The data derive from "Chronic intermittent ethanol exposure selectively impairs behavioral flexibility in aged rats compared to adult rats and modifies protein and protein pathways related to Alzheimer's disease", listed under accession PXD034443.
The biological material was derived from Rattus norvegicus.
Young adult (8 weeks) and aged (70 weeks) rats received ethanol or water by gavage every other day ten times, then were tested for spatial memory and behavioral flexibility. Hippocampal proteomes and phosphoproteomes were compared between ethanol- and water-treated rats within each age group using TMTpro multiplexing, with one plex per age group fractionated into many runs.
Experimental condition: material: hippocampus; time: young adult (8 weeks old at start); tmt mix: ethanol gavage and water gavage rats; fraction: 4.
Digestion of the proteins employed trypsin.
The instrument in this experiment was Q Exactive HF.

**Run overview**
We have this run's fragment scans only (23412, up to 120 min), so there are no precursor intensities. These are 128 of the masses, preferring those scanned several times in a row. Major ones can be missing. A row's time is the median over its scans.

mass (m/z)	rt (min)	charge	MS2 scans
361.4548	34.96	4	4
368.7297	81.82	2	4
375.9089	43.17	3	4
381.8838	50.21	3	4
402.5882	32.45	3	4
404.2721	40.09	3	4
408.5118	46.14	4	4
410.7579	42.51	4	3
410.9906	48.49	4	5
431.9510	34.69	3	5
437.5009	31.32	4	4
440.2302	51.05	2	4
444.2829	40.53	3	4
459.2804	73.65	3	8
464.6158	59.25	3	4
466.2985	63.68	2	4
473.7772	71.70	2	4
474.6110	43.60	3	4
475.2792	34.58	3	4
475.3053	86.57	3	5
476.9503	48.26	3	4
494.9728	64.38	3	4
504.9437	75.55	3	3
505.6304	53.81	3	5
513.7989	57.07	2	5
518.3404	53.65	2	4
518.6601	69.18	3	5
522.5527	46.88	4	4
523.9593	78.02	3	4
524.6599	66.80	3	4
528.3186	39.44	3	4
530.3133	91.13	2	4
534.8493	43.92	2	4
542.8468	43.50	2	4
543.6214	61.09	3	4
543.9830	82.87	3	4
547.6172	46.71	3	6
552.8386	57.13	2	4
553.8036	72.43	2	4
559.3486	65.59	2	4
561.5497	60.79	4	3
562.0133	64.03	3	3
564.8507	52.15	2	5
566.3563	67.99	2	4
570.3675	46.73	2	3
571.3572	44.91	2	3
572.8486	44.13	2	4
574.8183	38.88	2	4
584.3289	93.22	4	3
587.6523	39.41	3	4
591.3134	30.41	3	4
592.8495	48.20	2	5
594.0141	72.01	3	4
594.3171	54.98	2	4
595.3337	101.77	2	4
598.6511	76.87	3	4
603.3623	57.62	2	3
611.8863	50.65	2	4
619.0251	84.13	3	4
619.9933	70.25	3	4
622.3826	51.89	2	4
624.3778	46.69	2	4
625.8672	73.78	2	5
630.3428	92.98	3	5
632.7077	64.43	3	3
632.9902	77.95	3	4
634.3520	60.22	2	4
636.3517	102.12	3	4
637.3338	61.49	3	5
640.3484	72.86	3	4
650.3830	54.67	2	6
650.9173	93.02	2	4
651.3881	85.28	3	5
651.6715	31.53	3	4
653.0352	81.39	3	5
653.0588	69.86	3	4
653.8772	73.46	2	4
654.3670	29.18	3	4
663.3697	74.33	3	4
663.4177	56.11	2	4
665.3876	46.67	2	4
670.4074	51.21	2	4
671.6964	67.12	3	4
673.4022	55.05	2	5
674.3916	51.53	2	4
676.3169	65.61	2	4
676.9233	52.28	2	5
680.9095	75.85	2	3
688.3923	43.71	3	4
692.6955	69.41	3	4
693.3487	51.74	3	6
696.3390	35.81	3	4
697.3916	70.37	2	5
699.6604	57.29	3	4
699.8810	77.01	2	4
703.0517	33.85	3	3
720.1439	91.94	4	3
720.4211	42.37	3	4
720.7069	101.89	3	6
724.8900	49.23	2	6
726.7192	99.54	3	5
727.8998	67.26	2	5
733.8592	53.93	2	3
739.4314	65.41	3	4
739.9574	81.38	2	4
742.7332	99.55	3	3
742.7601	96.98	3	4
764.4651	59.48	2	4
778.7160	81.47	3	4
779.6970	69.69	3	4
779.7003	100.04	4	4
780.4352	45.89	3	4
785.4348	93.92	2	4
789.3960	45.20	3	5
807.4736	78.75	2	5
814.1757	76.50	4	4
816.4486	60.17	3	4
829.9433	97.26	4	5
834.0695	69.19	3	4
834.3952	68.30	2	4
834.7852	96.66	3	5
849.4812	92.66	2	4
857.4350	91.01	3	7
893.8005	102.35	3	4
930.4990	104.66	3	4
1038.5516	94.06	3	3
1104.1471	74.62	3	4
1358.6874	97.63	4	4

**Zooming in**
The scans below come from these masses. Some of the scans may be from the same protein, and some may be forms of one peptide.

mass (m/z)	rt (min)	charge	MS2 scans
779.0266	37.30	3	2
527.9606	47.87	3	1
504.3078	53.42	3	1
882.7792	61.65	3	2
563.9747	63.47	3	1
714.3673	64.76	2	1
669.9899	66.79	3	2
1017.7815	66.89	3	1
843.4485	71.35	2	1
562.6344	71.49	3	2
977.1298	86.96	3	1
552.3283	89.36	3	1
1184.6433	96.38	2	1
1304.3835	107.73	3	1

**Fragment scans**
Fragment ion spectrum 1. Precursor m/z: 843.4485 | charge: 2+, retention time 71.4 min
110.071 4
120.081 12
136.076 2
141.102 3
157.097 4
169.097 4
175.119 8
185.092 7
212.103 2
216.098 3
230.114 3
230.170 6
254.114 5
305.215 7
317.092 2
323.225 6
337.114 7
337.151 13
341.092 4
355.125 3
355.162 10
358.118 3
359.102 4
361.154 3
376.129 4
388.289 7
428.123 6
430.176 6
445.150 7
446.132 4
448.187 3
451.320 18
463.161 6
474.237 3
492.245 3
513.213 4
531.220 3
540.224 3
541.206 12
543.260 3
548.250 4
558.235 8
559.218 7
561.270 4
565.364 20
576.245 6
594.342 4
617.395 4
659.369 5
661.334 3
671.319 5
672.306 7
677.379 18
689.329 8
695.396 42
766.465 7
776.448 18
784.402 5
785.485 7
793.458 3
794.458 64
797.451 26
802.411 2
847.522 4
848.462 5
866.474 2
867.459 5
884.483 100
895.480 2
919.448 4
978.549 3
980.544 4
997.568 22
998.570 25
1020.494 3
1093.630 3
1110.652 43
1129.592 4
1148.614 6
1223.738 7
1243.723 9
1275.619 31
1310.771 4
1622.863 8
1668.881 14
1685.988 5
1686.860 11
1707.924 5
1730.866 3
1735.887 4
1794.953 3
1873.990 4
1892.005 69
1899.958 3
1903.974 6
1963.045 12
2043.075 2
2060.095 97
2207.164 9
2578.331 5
Matched peaks: 451.320 y_1; 565.364 y_2; 797.451 y_4; 884.483 y_5; 997.568 y_6; 1110.652 y_7; 1223.738 y_8; 1310.771 y_9; 216.098 b_2; 376.129 b_3; 463.161 b_4; 576.245 b_5; 689.329 b_6; 802.411 b_7; 866.474 y_5-H2O; 867.459 y_5-NH3; 980.544 y_6-NH3; 1093.630 y_7-NH3; 358.118 b_3-H2O; 359.102 b_3-NH3; 445.150 b_4-H2O; 446.132 b_4-NH3; 558.235 b_5-H2O; 559.218 b_5-NH3; 671.319 b_6-H2O; 672.306 b_6-NH3; 784.402 b_7-H2O; 548.250 a_5; 661.334 a_6; 361.154 internal C(+57.02)SI; 448.187 internal SC(+57.02)SI; 474.237 internal C(+57.02)SIL; 305.215 whole tag; 998.570 y_6 M+1
Proposed sequence: QSC(+57.02)SILISTMNK(+304.21), probability 0.99
Protein: Dynactin subunit 1 (Dctn1, P28023)

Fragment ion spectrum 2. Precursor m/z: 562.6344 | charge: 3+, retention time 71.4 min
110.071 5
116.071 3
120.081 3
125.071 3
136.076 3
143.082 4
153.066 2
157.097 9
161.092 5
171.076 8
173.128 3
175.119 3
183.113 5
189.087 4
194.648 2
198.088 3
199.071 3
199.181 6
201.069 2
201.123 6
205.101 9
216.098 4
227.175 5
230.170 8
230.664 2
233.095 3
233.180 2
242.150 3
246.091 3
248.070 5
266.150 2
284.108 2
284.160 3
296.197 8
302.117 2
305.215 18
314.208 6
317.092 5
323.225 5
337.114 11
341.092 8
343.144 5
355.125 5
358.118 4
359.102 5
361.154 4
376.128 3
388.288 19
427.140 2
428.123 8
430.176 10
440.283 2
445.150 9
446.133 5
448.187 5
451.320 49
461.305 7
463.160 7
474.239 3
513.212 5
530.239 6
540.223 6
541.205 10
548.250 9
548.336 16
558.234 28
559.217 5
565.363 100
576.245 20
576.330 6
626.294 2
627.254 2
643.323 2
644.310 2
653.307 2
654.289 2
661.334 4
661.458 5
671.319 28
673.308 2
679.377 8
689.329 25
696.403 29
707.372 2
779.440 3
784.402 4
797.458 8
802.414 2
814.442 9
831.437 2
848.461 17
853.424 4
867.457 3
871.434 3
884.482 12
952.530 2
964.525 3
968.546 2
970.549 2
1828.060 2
Same neutral mass as scan 1, in a different charge state and at about the same time. Shared peaks include that scan's b_4, b_5, b_6, b_7, y_1, y_2, y_4 and y_5.
Matched peaks: 451.320 y_1; 565.363 y_2; 696.403 y_3; 797.458 y_4; 884.482 y_5; 216.098 b_2; 376.128 b_3; 463.160 b_4; 576.245 b_5; 689.329 b_6; 802.414 b_7; 548.336 y_2-NH3; 679.377 y_3-NH3; 779.440 y_4-H2O; 867.457 y_5-NH3; 198.088 b_2-H2O; 199.071 b_2-NH3; 358.118 b_3-H2O; 359.102 b_3-NH3; 445.150 b_4-H2O; 446.133 b_4-NH3; 558.234 b_5-H2O; 559.217 b_5-NH3; 671.319 b_6-H2O; 784.402 b_7-H2O; 871.434 b_8-H2O; 548.250 a_5; 661.334 a_6; 161.092 internal ST-CO; 171.076 internal ST-H2O; 173.128 internal SI-CO; 183.113 internal SI-H2O; 189.087 internal ST; 199.181 internal IL-CO; 201.123 internal SI; 205.101 internal TM-CO; 227.175 internal IL; 233.095 internal TM; 246.091 internal MN; 248.070 internal SC(+57.02); 296.197 internal SIL-H2O; 314.208 internal SIL; 343.144 internal C(+57.02)SI-H2O; 361.154 internal C(+57.02)SI; 448.187 internal SC(+57.02)SI; 474.239 internal C(+57.02)SIL; 305.215 whole tag
Proposed sequence: QSC(+57.02)SILISTMNK(+304.21), probability 0.99
Protein: Dynactin subunit 1 (Dctn1, P28023)

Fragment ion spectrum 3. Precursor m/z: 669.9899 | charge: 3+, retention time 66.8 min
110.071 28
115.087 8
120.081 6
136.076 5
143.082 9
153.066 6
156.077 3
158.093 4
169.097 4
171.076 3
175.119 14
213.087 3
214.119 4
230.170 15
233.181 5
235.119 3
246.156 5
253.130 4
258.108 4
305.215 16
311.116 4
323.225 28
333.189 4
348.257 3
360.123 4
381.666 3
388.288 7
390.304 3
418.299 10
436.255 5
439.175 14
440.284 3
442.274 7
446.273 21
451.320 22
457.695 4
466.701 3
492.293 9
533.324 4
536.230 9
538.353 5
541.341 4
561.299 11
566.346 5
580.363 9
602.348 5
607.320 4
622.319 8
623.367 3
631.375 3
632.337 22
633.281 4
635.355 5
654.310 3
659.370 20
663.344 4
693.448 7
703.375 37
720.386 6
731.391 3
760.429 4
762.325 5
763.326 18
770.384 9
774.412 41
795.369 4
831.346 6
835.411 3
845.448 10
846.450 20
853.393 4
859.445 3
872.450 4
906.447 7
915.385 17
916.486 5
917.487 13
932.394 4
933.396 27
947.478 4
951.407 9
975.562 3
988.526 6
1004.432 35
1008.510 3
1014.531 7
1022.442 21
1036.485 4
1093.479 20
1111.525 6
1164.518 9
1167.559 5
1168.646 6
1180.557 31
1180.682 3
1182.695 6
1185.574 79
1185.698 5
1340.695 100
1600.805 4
Matched peaks: 175.119 y_1; 246.156 y_2; 333.189 y_3; 446.273 y_4; 561.299 y_5; 632.337 y_6; 703.375 y_7; 774.412 y_8; 845.448 y_9; 916.486 y_10; 311.116 b_2; 439.175 b_3; 536.230 b_4; 633.281 b_5; 762.325 b_6; 381.666 b_6++; 158.093 y_1-NH3; 831.346 b_7-H2O; 932.394 b_8-H2O; 466.701 b_8-H2O++; 214.119 internal AAA; 258.108 internal AAD; 110.071 imm H
Proposed sequence: (+42.01)-MHQPPESTAAAAAAADISAR, probability 0.99
Protein: TSC22 domain family protein 1 (Tsc22d1, P62501)

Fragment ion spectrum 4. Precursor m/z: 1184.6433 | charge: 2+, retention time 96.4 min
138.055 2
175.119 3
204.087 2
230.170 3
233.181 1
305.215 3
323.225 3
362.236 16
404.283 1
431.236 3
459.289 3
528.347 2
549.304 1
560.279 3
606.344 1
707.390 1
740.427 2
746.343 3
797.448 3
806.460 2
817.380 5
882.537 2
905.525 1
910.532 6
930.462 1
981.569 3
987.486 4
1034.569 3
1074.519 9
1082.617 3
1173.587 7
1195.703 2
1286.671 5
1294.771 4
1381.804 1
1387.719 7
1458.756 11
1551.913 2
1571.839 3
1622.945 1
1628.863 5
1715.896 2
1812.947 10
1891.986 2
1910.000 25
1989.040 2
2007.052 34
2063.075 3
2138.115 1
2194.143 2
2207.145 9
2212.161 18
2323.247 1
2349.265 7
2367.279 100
Matched peaks: 175.119 y_1; 431.236 y_3; 560.279 y_4; 746.343 y_6; 817.380 y_7; 930.462 y_8; 987.486 y_9; 1074.519 y_10; 1173.587 y_11; 1286.671 y_12; 1387.719 y_13; 1458.756 y_14; 1571.839 y_15; 1628.863 y_16; 1715.896 y_17; 1812.947 y_18; 1910.000 y_19; 2007.052 y_20; 362.236 b_1; 459.289 b_2; 740.427 b_5; 797.448 b_6; 910.532 b_7; 981.569 b_8; 1082.617 b_9; 1195.703 b_10; 1294.771 b_11; 1381.804 b_12; 1551.913 b_14; 1622.945 b_15; 1891.986 y_19-H2O; 1989.040 y_20-H2O; 528.347 a_3; 882.537 a_7; 549.304 internal PPPSGI; 305.215 whole tag
Proposed sequence: (+304.21)-GPPPSGIATLVSGIAGEEQQR, probability 0.99
Protein: Dynactin subunit 1 (Dctn1, P28023)

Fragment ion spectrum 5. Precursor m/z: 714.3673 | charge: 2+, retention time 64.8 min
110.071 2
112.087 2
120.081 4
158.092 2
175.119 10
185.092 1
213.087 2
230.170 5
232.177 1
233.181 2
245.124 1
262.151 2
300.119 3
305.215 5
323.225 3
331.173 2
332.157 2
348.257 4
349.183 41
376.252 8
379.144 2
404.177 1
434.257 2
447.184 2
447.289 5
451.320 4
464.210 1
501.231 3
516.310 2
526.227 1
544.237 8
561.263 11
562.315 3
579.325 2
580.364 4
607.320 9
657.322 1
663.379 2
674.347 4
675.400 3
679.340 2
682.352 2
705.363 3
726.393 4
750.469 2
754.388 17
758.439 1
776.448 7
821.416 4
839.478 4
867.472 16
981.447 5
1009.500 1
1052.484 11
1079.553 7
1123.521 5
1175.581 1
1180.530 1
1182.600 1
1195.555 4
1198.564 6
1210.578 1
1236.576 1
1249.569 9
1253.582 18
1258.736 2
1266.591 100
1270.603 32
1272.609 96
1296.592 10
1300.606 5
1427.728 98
Matched peaks: 175.119 y_1; 262.151 y_2; 349.183 y_3; 464.210 y_4; 561.263 y_5; 674.347 y_6; 821.416 y_7; 981.447 y_8; 1052.484 y_9; 376.252 b_1; 447.289 b_2; 607.320 b_3; 754.388 b_4; 867.472 b_5; 1079.553 b_7; 158.092 y_1-NH3; 245.124 y_2-NH3; 331.173 y_3-H2O; 332.157 y_3-NH3; 447.184 y_4-NH3; 544.237 y_5-NH3; 657.322 y_6-NH3; 348.257 a_1; 579.325 a_3; 726.393 a_4; 839.478 a_5; 705.363 prec-H2O++; 1427.728 prec; 300.119 internal PDS; 379.144 internal AC(+57.02)F; 112.087 imm R-NH3; 120.081 imm F; 305.215 whole tag
Proposed sequence: (+304.21)-AAC(+57.02)FLPDSSR, probability 0.99
Protein: Protein prune homolog 2 (Prune2, Q5BJR4)

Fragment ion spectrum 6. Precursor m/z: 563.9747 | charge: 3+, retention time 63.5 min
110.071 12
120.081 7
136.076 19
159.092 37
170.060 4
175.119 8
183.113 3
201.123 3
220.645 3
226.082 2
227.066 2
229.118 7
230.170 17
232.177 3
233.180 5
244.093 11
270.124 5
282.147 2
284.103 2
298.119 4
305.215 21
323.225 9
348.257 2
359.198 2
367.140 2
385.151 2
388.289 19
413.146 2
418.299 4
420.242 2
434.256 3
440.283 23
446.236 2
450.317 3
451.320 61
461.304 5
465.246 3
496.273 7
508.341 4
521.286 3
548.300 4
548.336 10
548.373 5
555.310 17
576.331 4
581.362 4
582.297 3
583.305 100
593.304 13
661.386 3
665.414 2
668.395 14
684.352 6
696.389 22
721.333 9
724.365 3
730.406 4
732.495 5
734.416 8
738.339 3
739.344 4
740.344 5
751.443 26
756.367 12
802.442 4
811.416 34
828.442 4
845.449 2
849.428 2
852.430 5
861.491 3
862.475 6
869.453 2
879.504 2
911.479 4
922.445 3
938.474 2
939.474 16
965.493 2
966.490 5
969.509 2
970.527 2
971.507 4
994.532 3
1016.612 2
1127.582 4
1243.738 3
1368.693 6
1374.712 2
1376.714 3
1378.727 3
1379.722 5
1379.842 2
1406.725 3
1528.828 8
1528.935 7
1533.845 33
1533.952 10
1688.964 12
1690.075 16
Matched peaks: 451.320 y_1; 751.443 y_3; 879.504 y_4; 994.532 y_5; 420.242 b_1; 583.305 b_2; 696.389 b_3; 811.416 b_4; 939.474 b_5; 548.336 y_2-NH3; 734.416 y_3-NH3; 861.491 y_4-H2O; 862.475 y_4-NH3; 922.445 b_5-NH3; 555.310 a_2; 668.395 a_3; 911.479 a_5; 201.123 internal ID-CO; 229.118 internal ID; 244.093 internal DQ; 136.076 imm Y; 159.092 imm W; 305.215 whole tag
Proposed sequence: (+304.21)-DYIDQWNK(+304.21), probability 0.99
Protein: Mitogen-activated protein kinase 10 (Mapk10, P49187) (or a close relative)

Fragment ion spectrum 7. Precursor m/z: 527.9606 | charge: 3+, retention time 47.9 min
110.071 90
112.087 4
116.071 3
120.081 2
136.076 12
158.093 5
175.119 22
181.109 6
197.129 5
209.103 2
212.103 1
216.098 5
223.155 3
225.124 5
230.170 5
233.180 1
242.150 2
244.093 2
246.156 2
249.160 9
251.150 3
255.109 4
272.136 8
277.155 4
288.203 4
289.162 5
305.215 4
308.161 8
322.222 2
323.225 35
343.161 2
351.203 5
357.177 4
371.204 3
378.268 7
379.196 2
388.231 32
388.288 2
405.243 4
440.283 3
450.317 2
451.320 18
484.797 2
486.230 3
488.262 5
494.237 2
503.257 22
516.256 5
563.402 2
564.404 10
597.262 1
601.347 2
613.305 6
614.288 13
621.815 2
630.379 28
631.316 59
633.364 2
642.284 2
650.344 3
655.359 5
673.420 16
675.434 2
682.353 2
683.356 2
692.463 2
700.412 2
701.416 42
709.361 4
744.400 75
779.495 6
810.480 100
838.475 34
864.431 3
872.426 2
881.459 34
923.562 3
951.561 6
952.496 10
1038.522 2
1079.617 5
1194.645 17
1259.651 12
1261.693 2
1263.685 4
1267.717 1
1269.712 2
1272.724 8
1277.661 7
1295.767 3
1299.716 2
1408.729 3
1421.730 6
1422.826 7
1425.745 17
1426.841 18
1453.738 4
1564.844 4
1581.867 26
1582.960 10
Matched peaks: 175.119 y_1; 289.162 y_2; 388.231 y_3; 503.257 y_4; 631.316 y_5; 744.400 y_6; 881.459 y_7; 952.496 y_8; 630.379 b_3; 701.416 b_4; 838.475 b_5; 951.561 b_6; 1079.617 b_7; 1194.645 b_8; 158.093 y_1-NH3; 272.136 y_2-NH3; 371.204 y_3-NH3; 486.230 y_4-NH3; 613.305 y_5-H2O; 614.288 y_5-NH3; 864.431 y_7-NH3; 673.420 a_4; 810.480 a_5; 923.562 a_6; 1581.867 prec; 181.109 internal AH-CO; 209.103 internal AH; 216.098 internal QD-CO; 223.155 internal HL-CO; 242.150 internal LQ; 244.093 internal QD; 251.150 internal HL; 343.161 internal QDV; 357.177 internal LQD; 494.237 internal HLQD; 110.071 imm H; 112.087 imm R-NH3; 305.215 whole tag
Proposed sequence: (+304.21)-Q(-17.03)LTAHLQDVNR, probability 0.70
Protein: Dynactin subunit 1 (Dctn1, P28023), if the peptide is right

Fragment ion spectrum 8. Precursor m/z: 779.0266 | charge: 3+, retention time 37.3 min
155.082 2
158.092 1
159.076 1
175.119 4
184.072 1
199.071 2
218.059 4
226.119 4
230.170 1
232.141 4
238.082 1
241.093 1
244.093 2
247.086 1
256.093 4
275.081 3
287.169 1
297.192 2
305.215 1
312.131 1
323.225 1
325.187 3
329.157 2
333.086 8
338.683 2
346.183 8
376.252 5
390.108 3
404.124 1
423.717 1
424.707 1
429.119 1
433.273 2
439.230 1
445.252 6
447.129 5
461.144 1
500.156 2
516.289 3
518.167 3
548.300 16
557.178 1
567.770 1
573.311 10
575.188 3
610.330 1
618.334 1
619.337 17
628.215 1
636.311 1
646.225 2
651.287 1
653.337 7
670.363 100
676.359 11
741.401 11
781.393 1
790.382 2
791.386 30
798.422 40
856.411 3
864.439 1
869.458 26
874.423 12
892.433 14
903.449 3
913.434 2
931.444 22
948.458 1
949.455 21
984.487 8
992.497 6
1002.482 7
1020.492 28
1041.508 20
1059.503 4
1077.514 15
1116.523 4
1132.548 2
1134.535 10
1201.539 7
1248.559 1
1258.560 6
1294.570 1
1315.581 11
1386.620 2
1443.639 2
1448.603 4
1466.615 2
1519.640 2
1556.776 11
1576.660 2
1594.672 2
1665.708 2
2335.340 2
Matched peaks: 175.119 y_1; 232.141 y_2; 346.183 y_3; 445.252 y_4; 516.289 y_5; 573.311 y_6; 670.363 y_7; 741.401 y_8; 798.422 y_9; 869.458 y_10; 984.487 y_11; 1041.508 y_12; 1201.539 y_13; 1258.560 y_14; 1315.581 y_15; 1386.620 y_16; 1443.639 y_17; 376.252 b_1; 433.273 b_2; 548.300 b_3; 619.337 b_4; 676.359 b_5; 791.386 b_6; 892.433 b_7; 949.455 b_8; 1020.492 b_9; 1077.514 b_10; 1134.535 b_11; 1294.570 b_12; 1466.615 b_14; 1594.672 b_16; 1665.708 b_17; 158.092 y_1-NH3; 329.157 y_3-NH3; 653.337 y_7-NH3; 781.393 y_9-NH3; 874.423 b_7-H2O; 931.444 b_8-H2O; 1002.482 b_9-H2O; 1059.503 b_10-H2O; 1116.523 b_11-H2O; 1448.603 b_14-H2O; 1519.640 b_15-H2O; 1576.660 b_16-H2O; 864.439 a_7; 992.497 a_9; 155.082 internal PG; 159.076 internal TG; 218.059 internal GC(+57.02); 226.119 internal GAP; 244.093 internal GDA; 275.081 internal GGC(+57.02); 325.187 internal PGAV; 333.086 internal C(+57.02)GD; 390.108 internal GC(+57.02)GD; 404.124 internal C(+57.02)GDA; 439.230 internal PGAVN; 305.215 whole tag
Proposed sequence: (+304.21)-AGDAGDTGAGGC(+57.02)GDAGAPGAVNGR, probability 0.99
Protein: BCL11 transcription factor B (Bcl11b, A0A0G2JTB3)

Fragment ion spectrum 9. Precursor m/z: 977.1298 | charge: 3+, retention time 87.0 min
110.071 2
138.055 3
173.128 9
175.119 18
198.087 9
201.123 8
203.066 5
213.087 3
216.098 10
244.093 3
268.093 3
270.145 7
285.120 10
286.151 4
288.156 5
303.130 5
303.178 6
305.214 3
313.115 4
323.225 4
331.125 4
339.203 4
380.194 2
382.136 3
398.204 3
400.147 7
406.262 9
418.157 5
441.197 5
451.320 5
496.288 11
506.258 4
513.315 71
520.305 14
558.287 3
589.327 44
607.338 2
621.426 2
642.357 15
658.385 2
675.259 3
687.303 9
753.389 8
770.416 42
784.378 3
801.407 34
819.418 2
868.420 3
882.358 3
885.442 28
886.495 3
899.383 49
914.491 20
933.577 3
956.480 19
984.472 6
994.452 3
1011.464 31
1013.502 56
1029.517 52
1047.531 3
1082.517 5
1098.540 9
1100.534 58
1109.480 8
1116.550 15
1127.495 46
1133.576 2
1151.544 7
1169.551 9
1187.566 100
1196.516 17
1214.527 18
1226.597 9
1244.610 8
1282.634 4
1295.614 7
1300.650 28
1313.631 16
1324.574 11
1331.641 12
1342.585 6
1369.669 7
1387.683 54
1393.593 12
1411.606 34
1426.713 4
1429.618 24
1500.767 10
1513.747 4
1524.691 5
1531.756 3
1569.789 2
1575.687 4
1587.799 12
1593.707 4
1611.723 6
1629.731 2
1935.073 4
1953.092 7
Matched peaks: 175.119 y_1; 303.178 y_2; 513.315 y_4; 642.357 y_5; 770.416 y_6; 885.442 y_7; 956.480 y_8; 1013.502 y_9; 1100.534 y_10; 1187.566 y_11; 1300.650 y_12; 1387.683 y_13; 1500.767 y_14; 1587.799 y_15; 406.262 b_1; 520.305 b_2; 687.303 b_3; 899.383 b_5; 1127.495 b_7; 1214.527 b_8; 1342.585 b_9; 1429.618 b_10; 1629.731 b_12; 286.151 y_2-NH3; 496.288 y_4-NH3; 753.389 y_6-NH3; 868.420 y_7-NH3; 1082.517 y_10-H2O; 1169.551 y_11-H2O; 1282.634 y_12-H2O; 1369.669 y_13-H2O; 1569.789 y_15-H2O; 589.327 b_3-H3PO4; 801.407 b_5-H3PO4; 882.358 b_5-NH3; 914.491 b_6-H3PO4; 994.452 b_6-H2O; 1029.517 b_7-H3PO4; 1109.480 b_7-H2O; 1116.550 b_8-H3PO4; 1196.516 b_8-H2O; 1244.610 b_9-H3PO4; 1324.574 b_9-H2O; 1331.641 b_10-H3PO4; 1411.606 b_10-H2O; 1524.691 b_11-H2O; 1531.756 b_12-H3PO4; 1611.723 b_12-H2O; 173.128 internal SL-CO; 198.087 internal SQ-H2O; 201.123 internal SL; 203.066 internal DS; 213.087 internal PD; 216.098 internal SQ; 244.093 internal DQ; 270.145 internal SLS-H2O; 285.120 internal SQS-H2O; 288.156 internal SLS; 303.130 internal SQS; 313.115 internal DSQ-H2O; 331.125 internal DSQ; 339.203 internal PLQ; 418.157 internal DSQS; 441.197 internal PDLD; 305.214 whole tag
Proposed sequence: (+304.21)-TNS(+79.97)PDLDSQSLSLSSGADQEPLQR, probability 0.99
Protein: Isoform 2 of Actin-binding LIM protein 2 (Ablim2, Q6KC51-2) (or a close relative)

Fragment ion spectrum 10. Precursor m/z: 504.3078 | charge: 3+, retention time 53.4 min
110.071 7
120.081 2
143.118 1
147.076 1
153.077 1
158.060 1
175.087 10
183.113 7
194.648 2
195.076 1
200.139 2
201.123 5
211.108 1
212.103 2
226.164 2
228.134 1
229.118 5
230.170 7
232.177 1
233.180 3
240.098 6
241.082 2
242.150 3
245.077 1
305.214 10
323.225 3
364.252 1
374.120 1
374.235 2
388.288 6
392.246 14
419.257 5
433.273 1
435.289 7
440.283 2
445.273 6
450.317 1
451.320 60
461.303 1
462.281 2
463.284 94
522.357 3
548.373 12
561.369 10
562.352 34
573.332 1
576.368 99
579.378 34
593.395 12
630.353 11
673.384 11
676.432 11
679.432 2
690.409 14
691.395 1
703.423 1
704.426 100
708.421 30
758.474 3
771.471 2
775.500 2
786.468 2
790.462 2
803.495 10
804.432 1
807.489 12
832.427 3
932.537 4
Matched peaks: 451.320 y_1; 226.164 y_1++; 579.378 y_2; 708.421 y_3; 807.489 y_4; 392.246 b_1; 463.284 b_2; 576.368 b_3; 704.426 b_4; 803.495 b_5; 932.537 b_6; 561.369 y_2-H2O; 562.352 y_2-NH3; 690.409 y_3-H2O; 691.395 y_3-NH3; 790.462 y_4-NH3; 445.273 b_2-H2O; 786.468 b_5-NH3; 364.252 a_1; 435.289 a_2; 548.373 a_3; 676.432 a_4; 775.500 a_5; 200.139 internal QV-CO; 201.123 internal VE-CO; 211.108 internal VE-H2O; 228.134 internal QV; 229.118 internal VE; 242.150 internal LQ; 305.214 whole tag
Proposed sequence: (+304.21)-SALQVEQK(+304.21), probability 0.99
Protein: ArfGAP with SH3 domain, ankyrin repeat and PH domain 2 (Asap2, A0A8I6GLF1)

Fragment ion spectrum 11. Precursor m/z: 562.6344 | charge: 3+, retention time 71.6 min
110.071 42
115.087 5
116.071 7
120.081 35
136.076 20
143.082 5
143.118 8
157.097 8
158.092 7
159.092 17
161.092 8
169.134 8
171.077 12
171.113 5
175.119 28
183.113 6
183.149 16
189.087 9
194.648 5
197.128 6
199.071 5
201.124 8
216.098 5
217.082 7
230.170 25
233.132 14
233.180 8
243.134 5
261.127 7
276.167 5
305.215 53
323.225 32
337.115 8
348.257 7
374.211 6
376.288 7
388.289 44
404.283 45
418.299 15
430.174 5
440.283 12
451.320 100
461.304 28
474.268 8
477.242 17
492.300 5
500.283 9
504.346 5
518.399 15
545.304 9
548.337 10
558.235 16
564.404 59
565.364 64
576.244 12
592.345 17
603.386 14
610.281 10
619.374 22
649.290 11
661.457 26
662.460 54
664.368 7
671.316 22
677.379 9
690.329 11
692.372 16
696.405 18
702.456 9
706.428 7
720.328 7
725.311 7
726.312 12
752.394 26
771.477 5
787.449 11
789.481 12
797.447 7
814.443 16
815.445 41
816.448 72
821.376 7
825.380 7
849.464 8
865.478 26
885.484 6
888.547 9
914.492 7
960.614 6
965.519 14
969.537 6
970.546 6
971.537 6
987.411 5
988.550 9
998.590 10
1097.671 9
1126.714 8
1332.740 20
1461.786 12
Same precursor as scan 2 and at about the same time. Shared peaks include scan 2's b_2, b_5, y_1, y_2, y_3 and y_4.
Matched peaks: 451.320 y_1; 565.364 y_2; 696.405 y_3; 797.447 y_4; 216.098 b_2; 576.244 b_5; 548.337 y_2-NH3; 199.071 b_2-NH3; 558.235 b_5-H2O; 671.316 b_6-H2O; 305.215 whole tag
Proposed sequence: QSC(+57.02)SILISTMNK(+304.21), probability 0.99
Protein: Dynactin subunit 1 (Dctn1, P28023)

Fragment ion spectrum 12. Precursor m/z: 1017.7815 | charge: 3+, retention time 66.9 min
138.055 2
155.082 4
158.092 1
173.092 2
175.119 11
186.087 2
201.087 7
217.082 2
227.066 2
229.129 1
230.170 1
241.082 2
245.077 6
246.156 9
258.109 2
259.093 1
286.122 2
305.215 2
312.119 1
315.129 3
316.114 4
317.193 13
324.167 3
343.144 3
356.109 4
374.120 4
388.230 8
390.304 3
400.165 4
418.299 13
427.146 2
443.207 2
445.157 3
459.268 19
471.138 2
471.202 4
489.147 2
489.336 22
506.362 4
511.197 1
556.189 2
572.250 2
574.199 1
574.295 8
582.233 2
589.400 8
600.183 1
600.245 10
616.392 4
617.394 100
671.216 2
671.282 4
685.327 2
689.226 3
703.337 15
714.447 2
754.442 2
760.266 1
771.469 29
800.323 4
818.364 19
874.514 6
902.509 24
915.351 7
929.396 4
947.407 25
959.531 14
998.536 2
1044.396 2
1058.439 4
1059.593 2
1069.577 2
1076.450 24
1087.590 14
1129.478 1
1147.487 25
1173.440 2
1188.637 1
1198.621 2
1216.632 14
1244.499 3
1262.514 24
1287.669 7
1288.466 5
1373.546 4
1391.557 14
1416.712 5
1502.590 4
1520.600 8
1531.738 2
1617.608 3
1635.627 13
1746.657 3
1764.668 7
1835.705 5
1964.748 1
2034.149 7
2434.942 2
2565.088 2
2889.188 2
Matched peaks: 175.119 y_1; 246.156 y_2; 317.193 y_3; 388.230 y_4; 459.268 y_5; 574.295 y_6; 703.337 y_7; 818.364 y_8; 947.407 y_9; 1076.450 y_10; 1147.487 y_11; 1262.514 y_12; 1391.557 y_13; 1520.600 y_14; 1635.627 y_15; 1764.668 y_16; 1835.705 y_17; 1964.748 y_18; 2434.942 y_24; 418.299 b_1; 489.336 b_2; 617.394 b_3; 714.447 b_4; 771.469 b_5; 902.509 b_6; 959.531 b_7; 1087.590 b_9; 1216.632 b_10; 1287.669 b_11; 1416.712 b_12; 1531.738 b_13; 158.092 y_1-NH3; 229.129 y_2-NH3; 685.327 y_7-H2O; 929.396 y_9-H2O; 1058.439 y_10-H2O; 1129.478 y_11-H2O; 1244.499 y_12-H2O; 1373.546 y_13-H2O; 1502.590 y_14-H2O; 1617.608 y_15-H2O; 1746.657 y_16-H2O; 754.442 b_5-NH3; 998.536 b_8-H2O; 1069.577 b_9-H2O; 1198.621 b_10-H2O; 390.304 a_1; 589.400 a_3; 874.514 a_6; 1059.593 a_9; 1188.637 a_10; 155.082 internal PG; 173.092 internal AE-CO; 186.087 internal GGA; 201.087 internal AE; 217.082 internal ED-CO; 227.066 internal ED-H2O; 241.082 internal EE-H2O; 245.077 internal ED; 258.109 internal GAE; 259.093 internal EE; 286.122 internal PGM; 315.129 internal GGAE; 316.114 internal AED; 343.144 internal PGMG; 356.109 internal EDE-H2O; 374.120 internal EDE; 400.165 internal PGMGG; 445.157 internal EAED; 471.202 internal PGMGGA; 489.147 internal DEED; 305.215 whole tag
Proposed sequence: (+304.21)-LAQPGMGGAEAEDEEDAEEDEDAAAAR, probability 0.99
Protein: Dishevelled-binding antagonist of beta-catenin 3 (Dact3, M0R4J7)

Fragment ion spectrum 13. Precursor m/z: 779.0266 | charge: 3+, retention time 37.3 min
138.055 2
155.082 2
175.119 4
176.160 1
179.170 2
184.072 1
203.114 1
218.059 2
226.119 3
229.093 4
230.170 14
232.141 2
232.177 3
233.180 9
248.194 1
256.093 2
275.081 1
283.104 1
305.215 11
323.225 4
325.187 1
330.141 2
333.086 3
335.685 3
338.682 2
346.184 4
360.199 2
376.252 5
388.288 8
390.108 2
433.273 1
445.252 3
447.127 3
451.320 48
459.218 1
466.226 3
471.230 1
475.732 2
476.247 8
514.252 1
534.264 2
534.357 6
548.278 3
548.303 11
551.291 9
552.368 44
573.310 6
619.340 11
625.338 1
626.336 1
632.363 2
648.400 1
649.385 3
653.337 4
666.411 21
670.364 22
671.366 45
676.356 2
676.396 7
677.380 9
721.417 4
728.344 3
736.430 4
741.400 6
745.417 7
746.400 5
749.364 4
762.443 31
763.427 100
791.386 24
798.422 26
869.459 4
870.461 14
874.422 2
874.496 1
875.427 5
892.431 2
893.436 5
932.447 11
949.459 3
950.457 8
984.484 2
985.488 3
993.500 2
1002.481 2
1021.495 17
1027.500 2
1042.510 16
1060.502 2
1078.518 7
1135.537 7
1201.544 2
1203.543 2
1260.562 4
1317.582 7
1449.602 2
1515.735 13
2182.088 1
Same precursor as scan 8 and at about the same time. Shared peaks include that scan's y_4, y_6, y_7, y_8, y_9, y_10, y_11 and y_13.
Matched peaks: 175.119 y_1; 232.141 y_2; 346.184 y_3; 445.252 y_4; 573.310 y_6; 670.364 y_7; 335.685 y_7++; 741.400 y_8; 798.422 y_9; 869.459 y_10; 984.484 y_11; 1201.544 y_13; 376.252 b_1; 433.273 b_2; 548.303 b_3; 619.340 b_4; 676.356 b_5; 791.386 b_6; 892.431 b_7; 949.459 b_8; 653.337 y_7-NH3; 874.422 b_7-H2O; 1002.481 b_9-H2O; 226.119 internal GAP; 275.081 internal GGC(+57.02); 325.187 internal PGAV; 333.086 internal C(+57.02)GD; 390.108 internal GC(+57.02)GD; 305.215 whole tag
Proposed sequence: (+304.21)-AGDAGDTGAGGC(+57.02)GDAGAPGAVNGR, probability 0.99
Protein: BCL11 transcription factor B (Bcl11b, A0A0G2JTB3)

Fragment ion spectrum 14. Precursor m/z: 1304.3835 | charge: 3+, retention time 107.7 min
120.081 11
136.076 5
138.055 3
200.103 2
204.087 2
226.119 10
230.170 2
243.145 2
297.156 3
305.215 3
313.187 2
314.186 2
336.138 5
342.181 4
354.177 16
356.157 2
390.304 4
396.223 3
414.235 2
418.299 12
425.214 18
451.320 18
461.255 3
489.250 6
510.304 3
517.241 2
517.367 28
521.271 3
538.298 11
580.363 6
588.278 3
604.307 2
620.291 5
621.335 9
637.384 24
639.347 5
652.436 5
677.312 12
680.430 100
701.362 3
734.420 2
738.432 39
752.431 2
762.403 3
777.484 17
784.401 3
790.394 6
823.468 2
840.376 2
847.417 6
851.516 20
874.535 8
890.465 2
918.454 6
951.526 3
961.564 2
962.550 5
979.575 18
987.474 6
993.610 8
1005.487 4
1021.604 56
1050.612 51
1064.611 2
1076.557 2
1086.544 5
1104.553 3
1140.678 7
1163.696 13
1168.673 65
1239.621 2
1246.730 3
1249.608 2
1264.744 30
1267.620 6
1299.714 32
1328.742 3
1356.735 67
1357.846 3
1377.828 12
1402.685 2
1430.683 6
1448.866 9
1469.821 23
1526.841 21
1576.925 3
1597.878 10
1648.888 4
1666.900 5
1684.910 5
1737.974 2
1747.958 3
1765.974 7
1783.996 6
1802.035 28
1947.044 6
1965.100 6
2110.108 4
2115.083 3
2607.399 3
Matched peaks: 451.320 y_1; 580.363 y_2; 637.384 y_3; 738.432 y_4; 851.516 y_5; 979.575 y_6; 1050.612 y_7; 1163.696 y_8; 1264.744 y_9; 1377.828 y_10; 1448.866 y_11; 1576.925 y_12; 1802.035 y_14; 1965.100 y_15; 418.299 b_1; 517.367 b_2; 680.430 b_3; 777.484 b_4; 874.535 b_5; 1021.604 b_6; 1168.673 b_7; 1299.714 b_8; 1356.735 b_9; 1469.821 b_10; 1526.841 b_11; 1597.878 b_12; 1684.910 b_13; 1947.044 b_15; 2110.108 b_16; 961.564 y_6-H2O; 962.550 y_6-NH3; 1246.730 y_9-H2O; 1666.900 b_13-H2O; 1765.974 b_14-H2O; 390.304 a_1; 652.436 a_3; 993.610 a_6; 1140.678 a_7; 1328.742 a_9; 200.103 internal QA; 226.119 internal PQ; 313.187 internal QAI; 336.138 internal FMG; 342.181 internal PPF; 354.177 internal PQQ; 414.235 internal QAIT; 425.214 internal PQQA; 489.250 internal PPFF; 517.241 internal YPQQ; 538.298 internal PQQAI; 620.291 internal PPFFM; 639.347 internal PQQAIT; 677.312 internal PPFFMG; 120.081 imm F; 136.076 imm Y; 305.215 whole tag
Proposed sequence: (+304.21)-LVYPPFFMGLGASVYYPQQAITIAQITGEK(+304.21), probability 0.99
Protein: MICOS complex subunit (Apoo, M0R7V3)

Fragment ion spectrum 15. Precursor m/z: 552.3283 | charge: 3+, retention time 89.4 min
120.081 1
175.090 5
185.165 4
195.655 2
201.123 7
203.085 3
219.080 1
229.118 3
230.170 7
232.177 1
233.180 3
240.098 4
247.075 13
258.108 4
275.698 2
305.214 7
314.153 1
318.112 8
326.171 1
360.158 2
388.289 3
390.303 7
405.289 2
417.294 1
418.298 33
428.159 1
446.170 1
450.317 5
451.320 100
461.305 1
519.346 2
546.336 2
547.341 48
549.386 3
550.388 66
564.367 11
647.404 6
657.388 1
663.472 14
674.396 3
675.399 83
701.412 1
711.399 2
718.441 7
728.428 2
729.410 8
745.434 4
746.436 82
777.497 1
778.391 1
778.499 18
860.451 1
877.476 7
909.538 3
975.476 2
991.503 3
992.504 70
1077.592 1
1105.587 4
Matched peaks: 451.320 y_1; 550.388 y_2; 275.698 y_2++; 663.472 y_3; 778.499 y_4; 909.538 y_5; 418.298 b_1; 547.341 b_2; 675.399 b_3; 746.436 b_4; 877.476 b_5; 992.504 b_6; 1105.587 b_7; 657.388 b_3-H2O; 728.428 b_4-H2O; 729.410 b_4-NH3; 860.451 b_5-NH3; 975.476 b_6-NH3; 390.303 a_1; 519.346 a_2; 647.404 a_3; 718.441 a_4; 1077.592 a_7; 175.090 internal AM-CO; 201.123 internal DL-CO; 203.085 internal AM; 219.080 internal MD-CO; 229.118 internal DL; 240.098 internal EQ-H2O; 247.075 internal MD; 258.108 internal EQ; 318.112 internal AMD; 360.158 internal MDL; 446.170 internal QAMD; 305.214 whole tag
Proposed sequence: (+304.21)-IEQAMDLVK(+304.21), probability 0.99
Protein: TSC22 domain family protein 1 (Tsc22d1, P62501) (or a close relative)

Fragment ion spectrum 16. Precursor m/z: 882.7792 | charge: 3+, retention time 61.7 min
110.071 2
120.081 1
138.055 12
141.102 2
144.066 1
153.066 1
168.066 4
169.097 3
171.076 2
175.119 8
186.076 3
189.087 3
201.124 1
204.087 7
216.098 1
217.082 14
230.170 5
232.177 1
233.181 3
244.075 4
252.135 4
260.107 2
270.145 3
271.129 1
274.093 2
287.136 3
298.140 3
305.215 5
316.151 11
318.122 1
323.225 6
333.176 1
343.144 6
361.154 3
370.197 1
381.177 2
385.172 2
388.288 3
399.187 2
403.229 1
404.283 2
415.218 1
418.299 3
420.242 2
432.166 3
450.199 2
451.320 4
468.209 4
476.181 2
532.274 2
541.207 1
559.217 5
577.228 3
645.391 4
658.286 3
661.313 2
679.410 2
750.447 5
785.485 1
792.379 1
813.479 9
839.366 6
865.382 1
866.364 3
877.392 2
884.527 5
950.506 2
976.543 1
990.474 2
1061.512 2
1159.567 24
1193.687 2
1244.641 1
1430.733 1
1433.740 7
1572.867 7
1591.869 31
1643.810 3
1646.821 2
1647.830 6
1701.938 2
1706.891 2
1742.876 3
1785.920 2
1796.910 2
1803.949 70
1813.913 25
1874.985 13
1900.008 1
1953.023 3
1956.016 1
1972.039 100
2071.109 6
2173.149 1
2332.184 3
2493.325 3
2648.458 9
Matched peaks: no ion series assigned
Proposed sequence: unknown

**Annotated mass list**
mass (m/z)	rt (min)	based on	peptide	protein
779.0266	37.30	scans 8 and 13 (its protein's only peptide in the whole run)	(+304.21)-AGDAGDTGAGGC(+57.02)GDAGAPGAVNGR	Bcl11b (rests on one peptide)
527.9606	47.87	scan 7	(+304.21)-Q(-17.03)LTAHLQDVNR (uncertain)	Dctn1, if the peptide is right
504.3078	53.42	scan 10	(+304.21)-SALQVEQK(+304.21)	Asap2
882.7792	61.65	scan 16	no label	-
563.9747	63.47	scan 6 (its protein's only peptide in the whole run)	(+304.21)-DYIDQWNK(+304.21)	Mapk10 (or a close relative) (rests on one peptide)
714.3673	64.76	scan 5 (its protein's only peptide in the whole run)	(+304.21)-AAC(+57.02)FLPDSSR	Prune2 (rests on one peptide)
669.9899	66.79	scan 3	(+42.01)-MHQPPESTAAAAAAADISAR	Tsc22d1
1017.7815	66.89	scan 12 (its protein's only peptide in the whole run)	(+304.21)-LAQPGMGGAEAEDEEDAEEDEDAAAAR	Dact3 (rests on one peptide)
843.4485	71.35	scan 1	QSC(+57.02)SILISTMNK(+304.21)	Dctn1
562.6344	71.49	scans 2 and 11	QSC(+57.02)SILISTMNK(+304.21)	Dctn1
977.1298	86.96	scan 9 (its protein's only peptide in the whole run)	(+304.21)-TNS(+79.97)PDLDSQSLSLSSGADQEPLQR	Ablim2 (or a close relative) (rests on one peptide)
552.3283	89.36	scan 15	(+304.21)-IEQAMDLVK(+304.21)	Tsc22d1 (or a close relative)
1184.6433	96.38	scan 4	(+304.21)-GPPPSGIATLVSGIAGEEQQR	Dctn1
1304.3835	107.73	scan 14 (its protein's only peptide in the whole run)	(+304.21)-LVYPPFFMGLGASVYYPQQAITIAQITGEK(+304.21)	Apoo (rests on one peptide)

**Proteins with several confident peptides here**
- Scans 1, 2, 4 and 11: 2 peptides of Dynactin subunit 1 (Dctn1, P28023). These scans cover residues 890-901 and 1049-1069 of its 1280 residues. Scan 7 may belong here too.
- Scans 3 and 15: 2 peptides of TSC22 domain family protein 1 (Tsc22d1, P62501). These scans cover residues 1-20 and 961-969 of its 1050 residues. 1 of the peptides could also come from a close relative.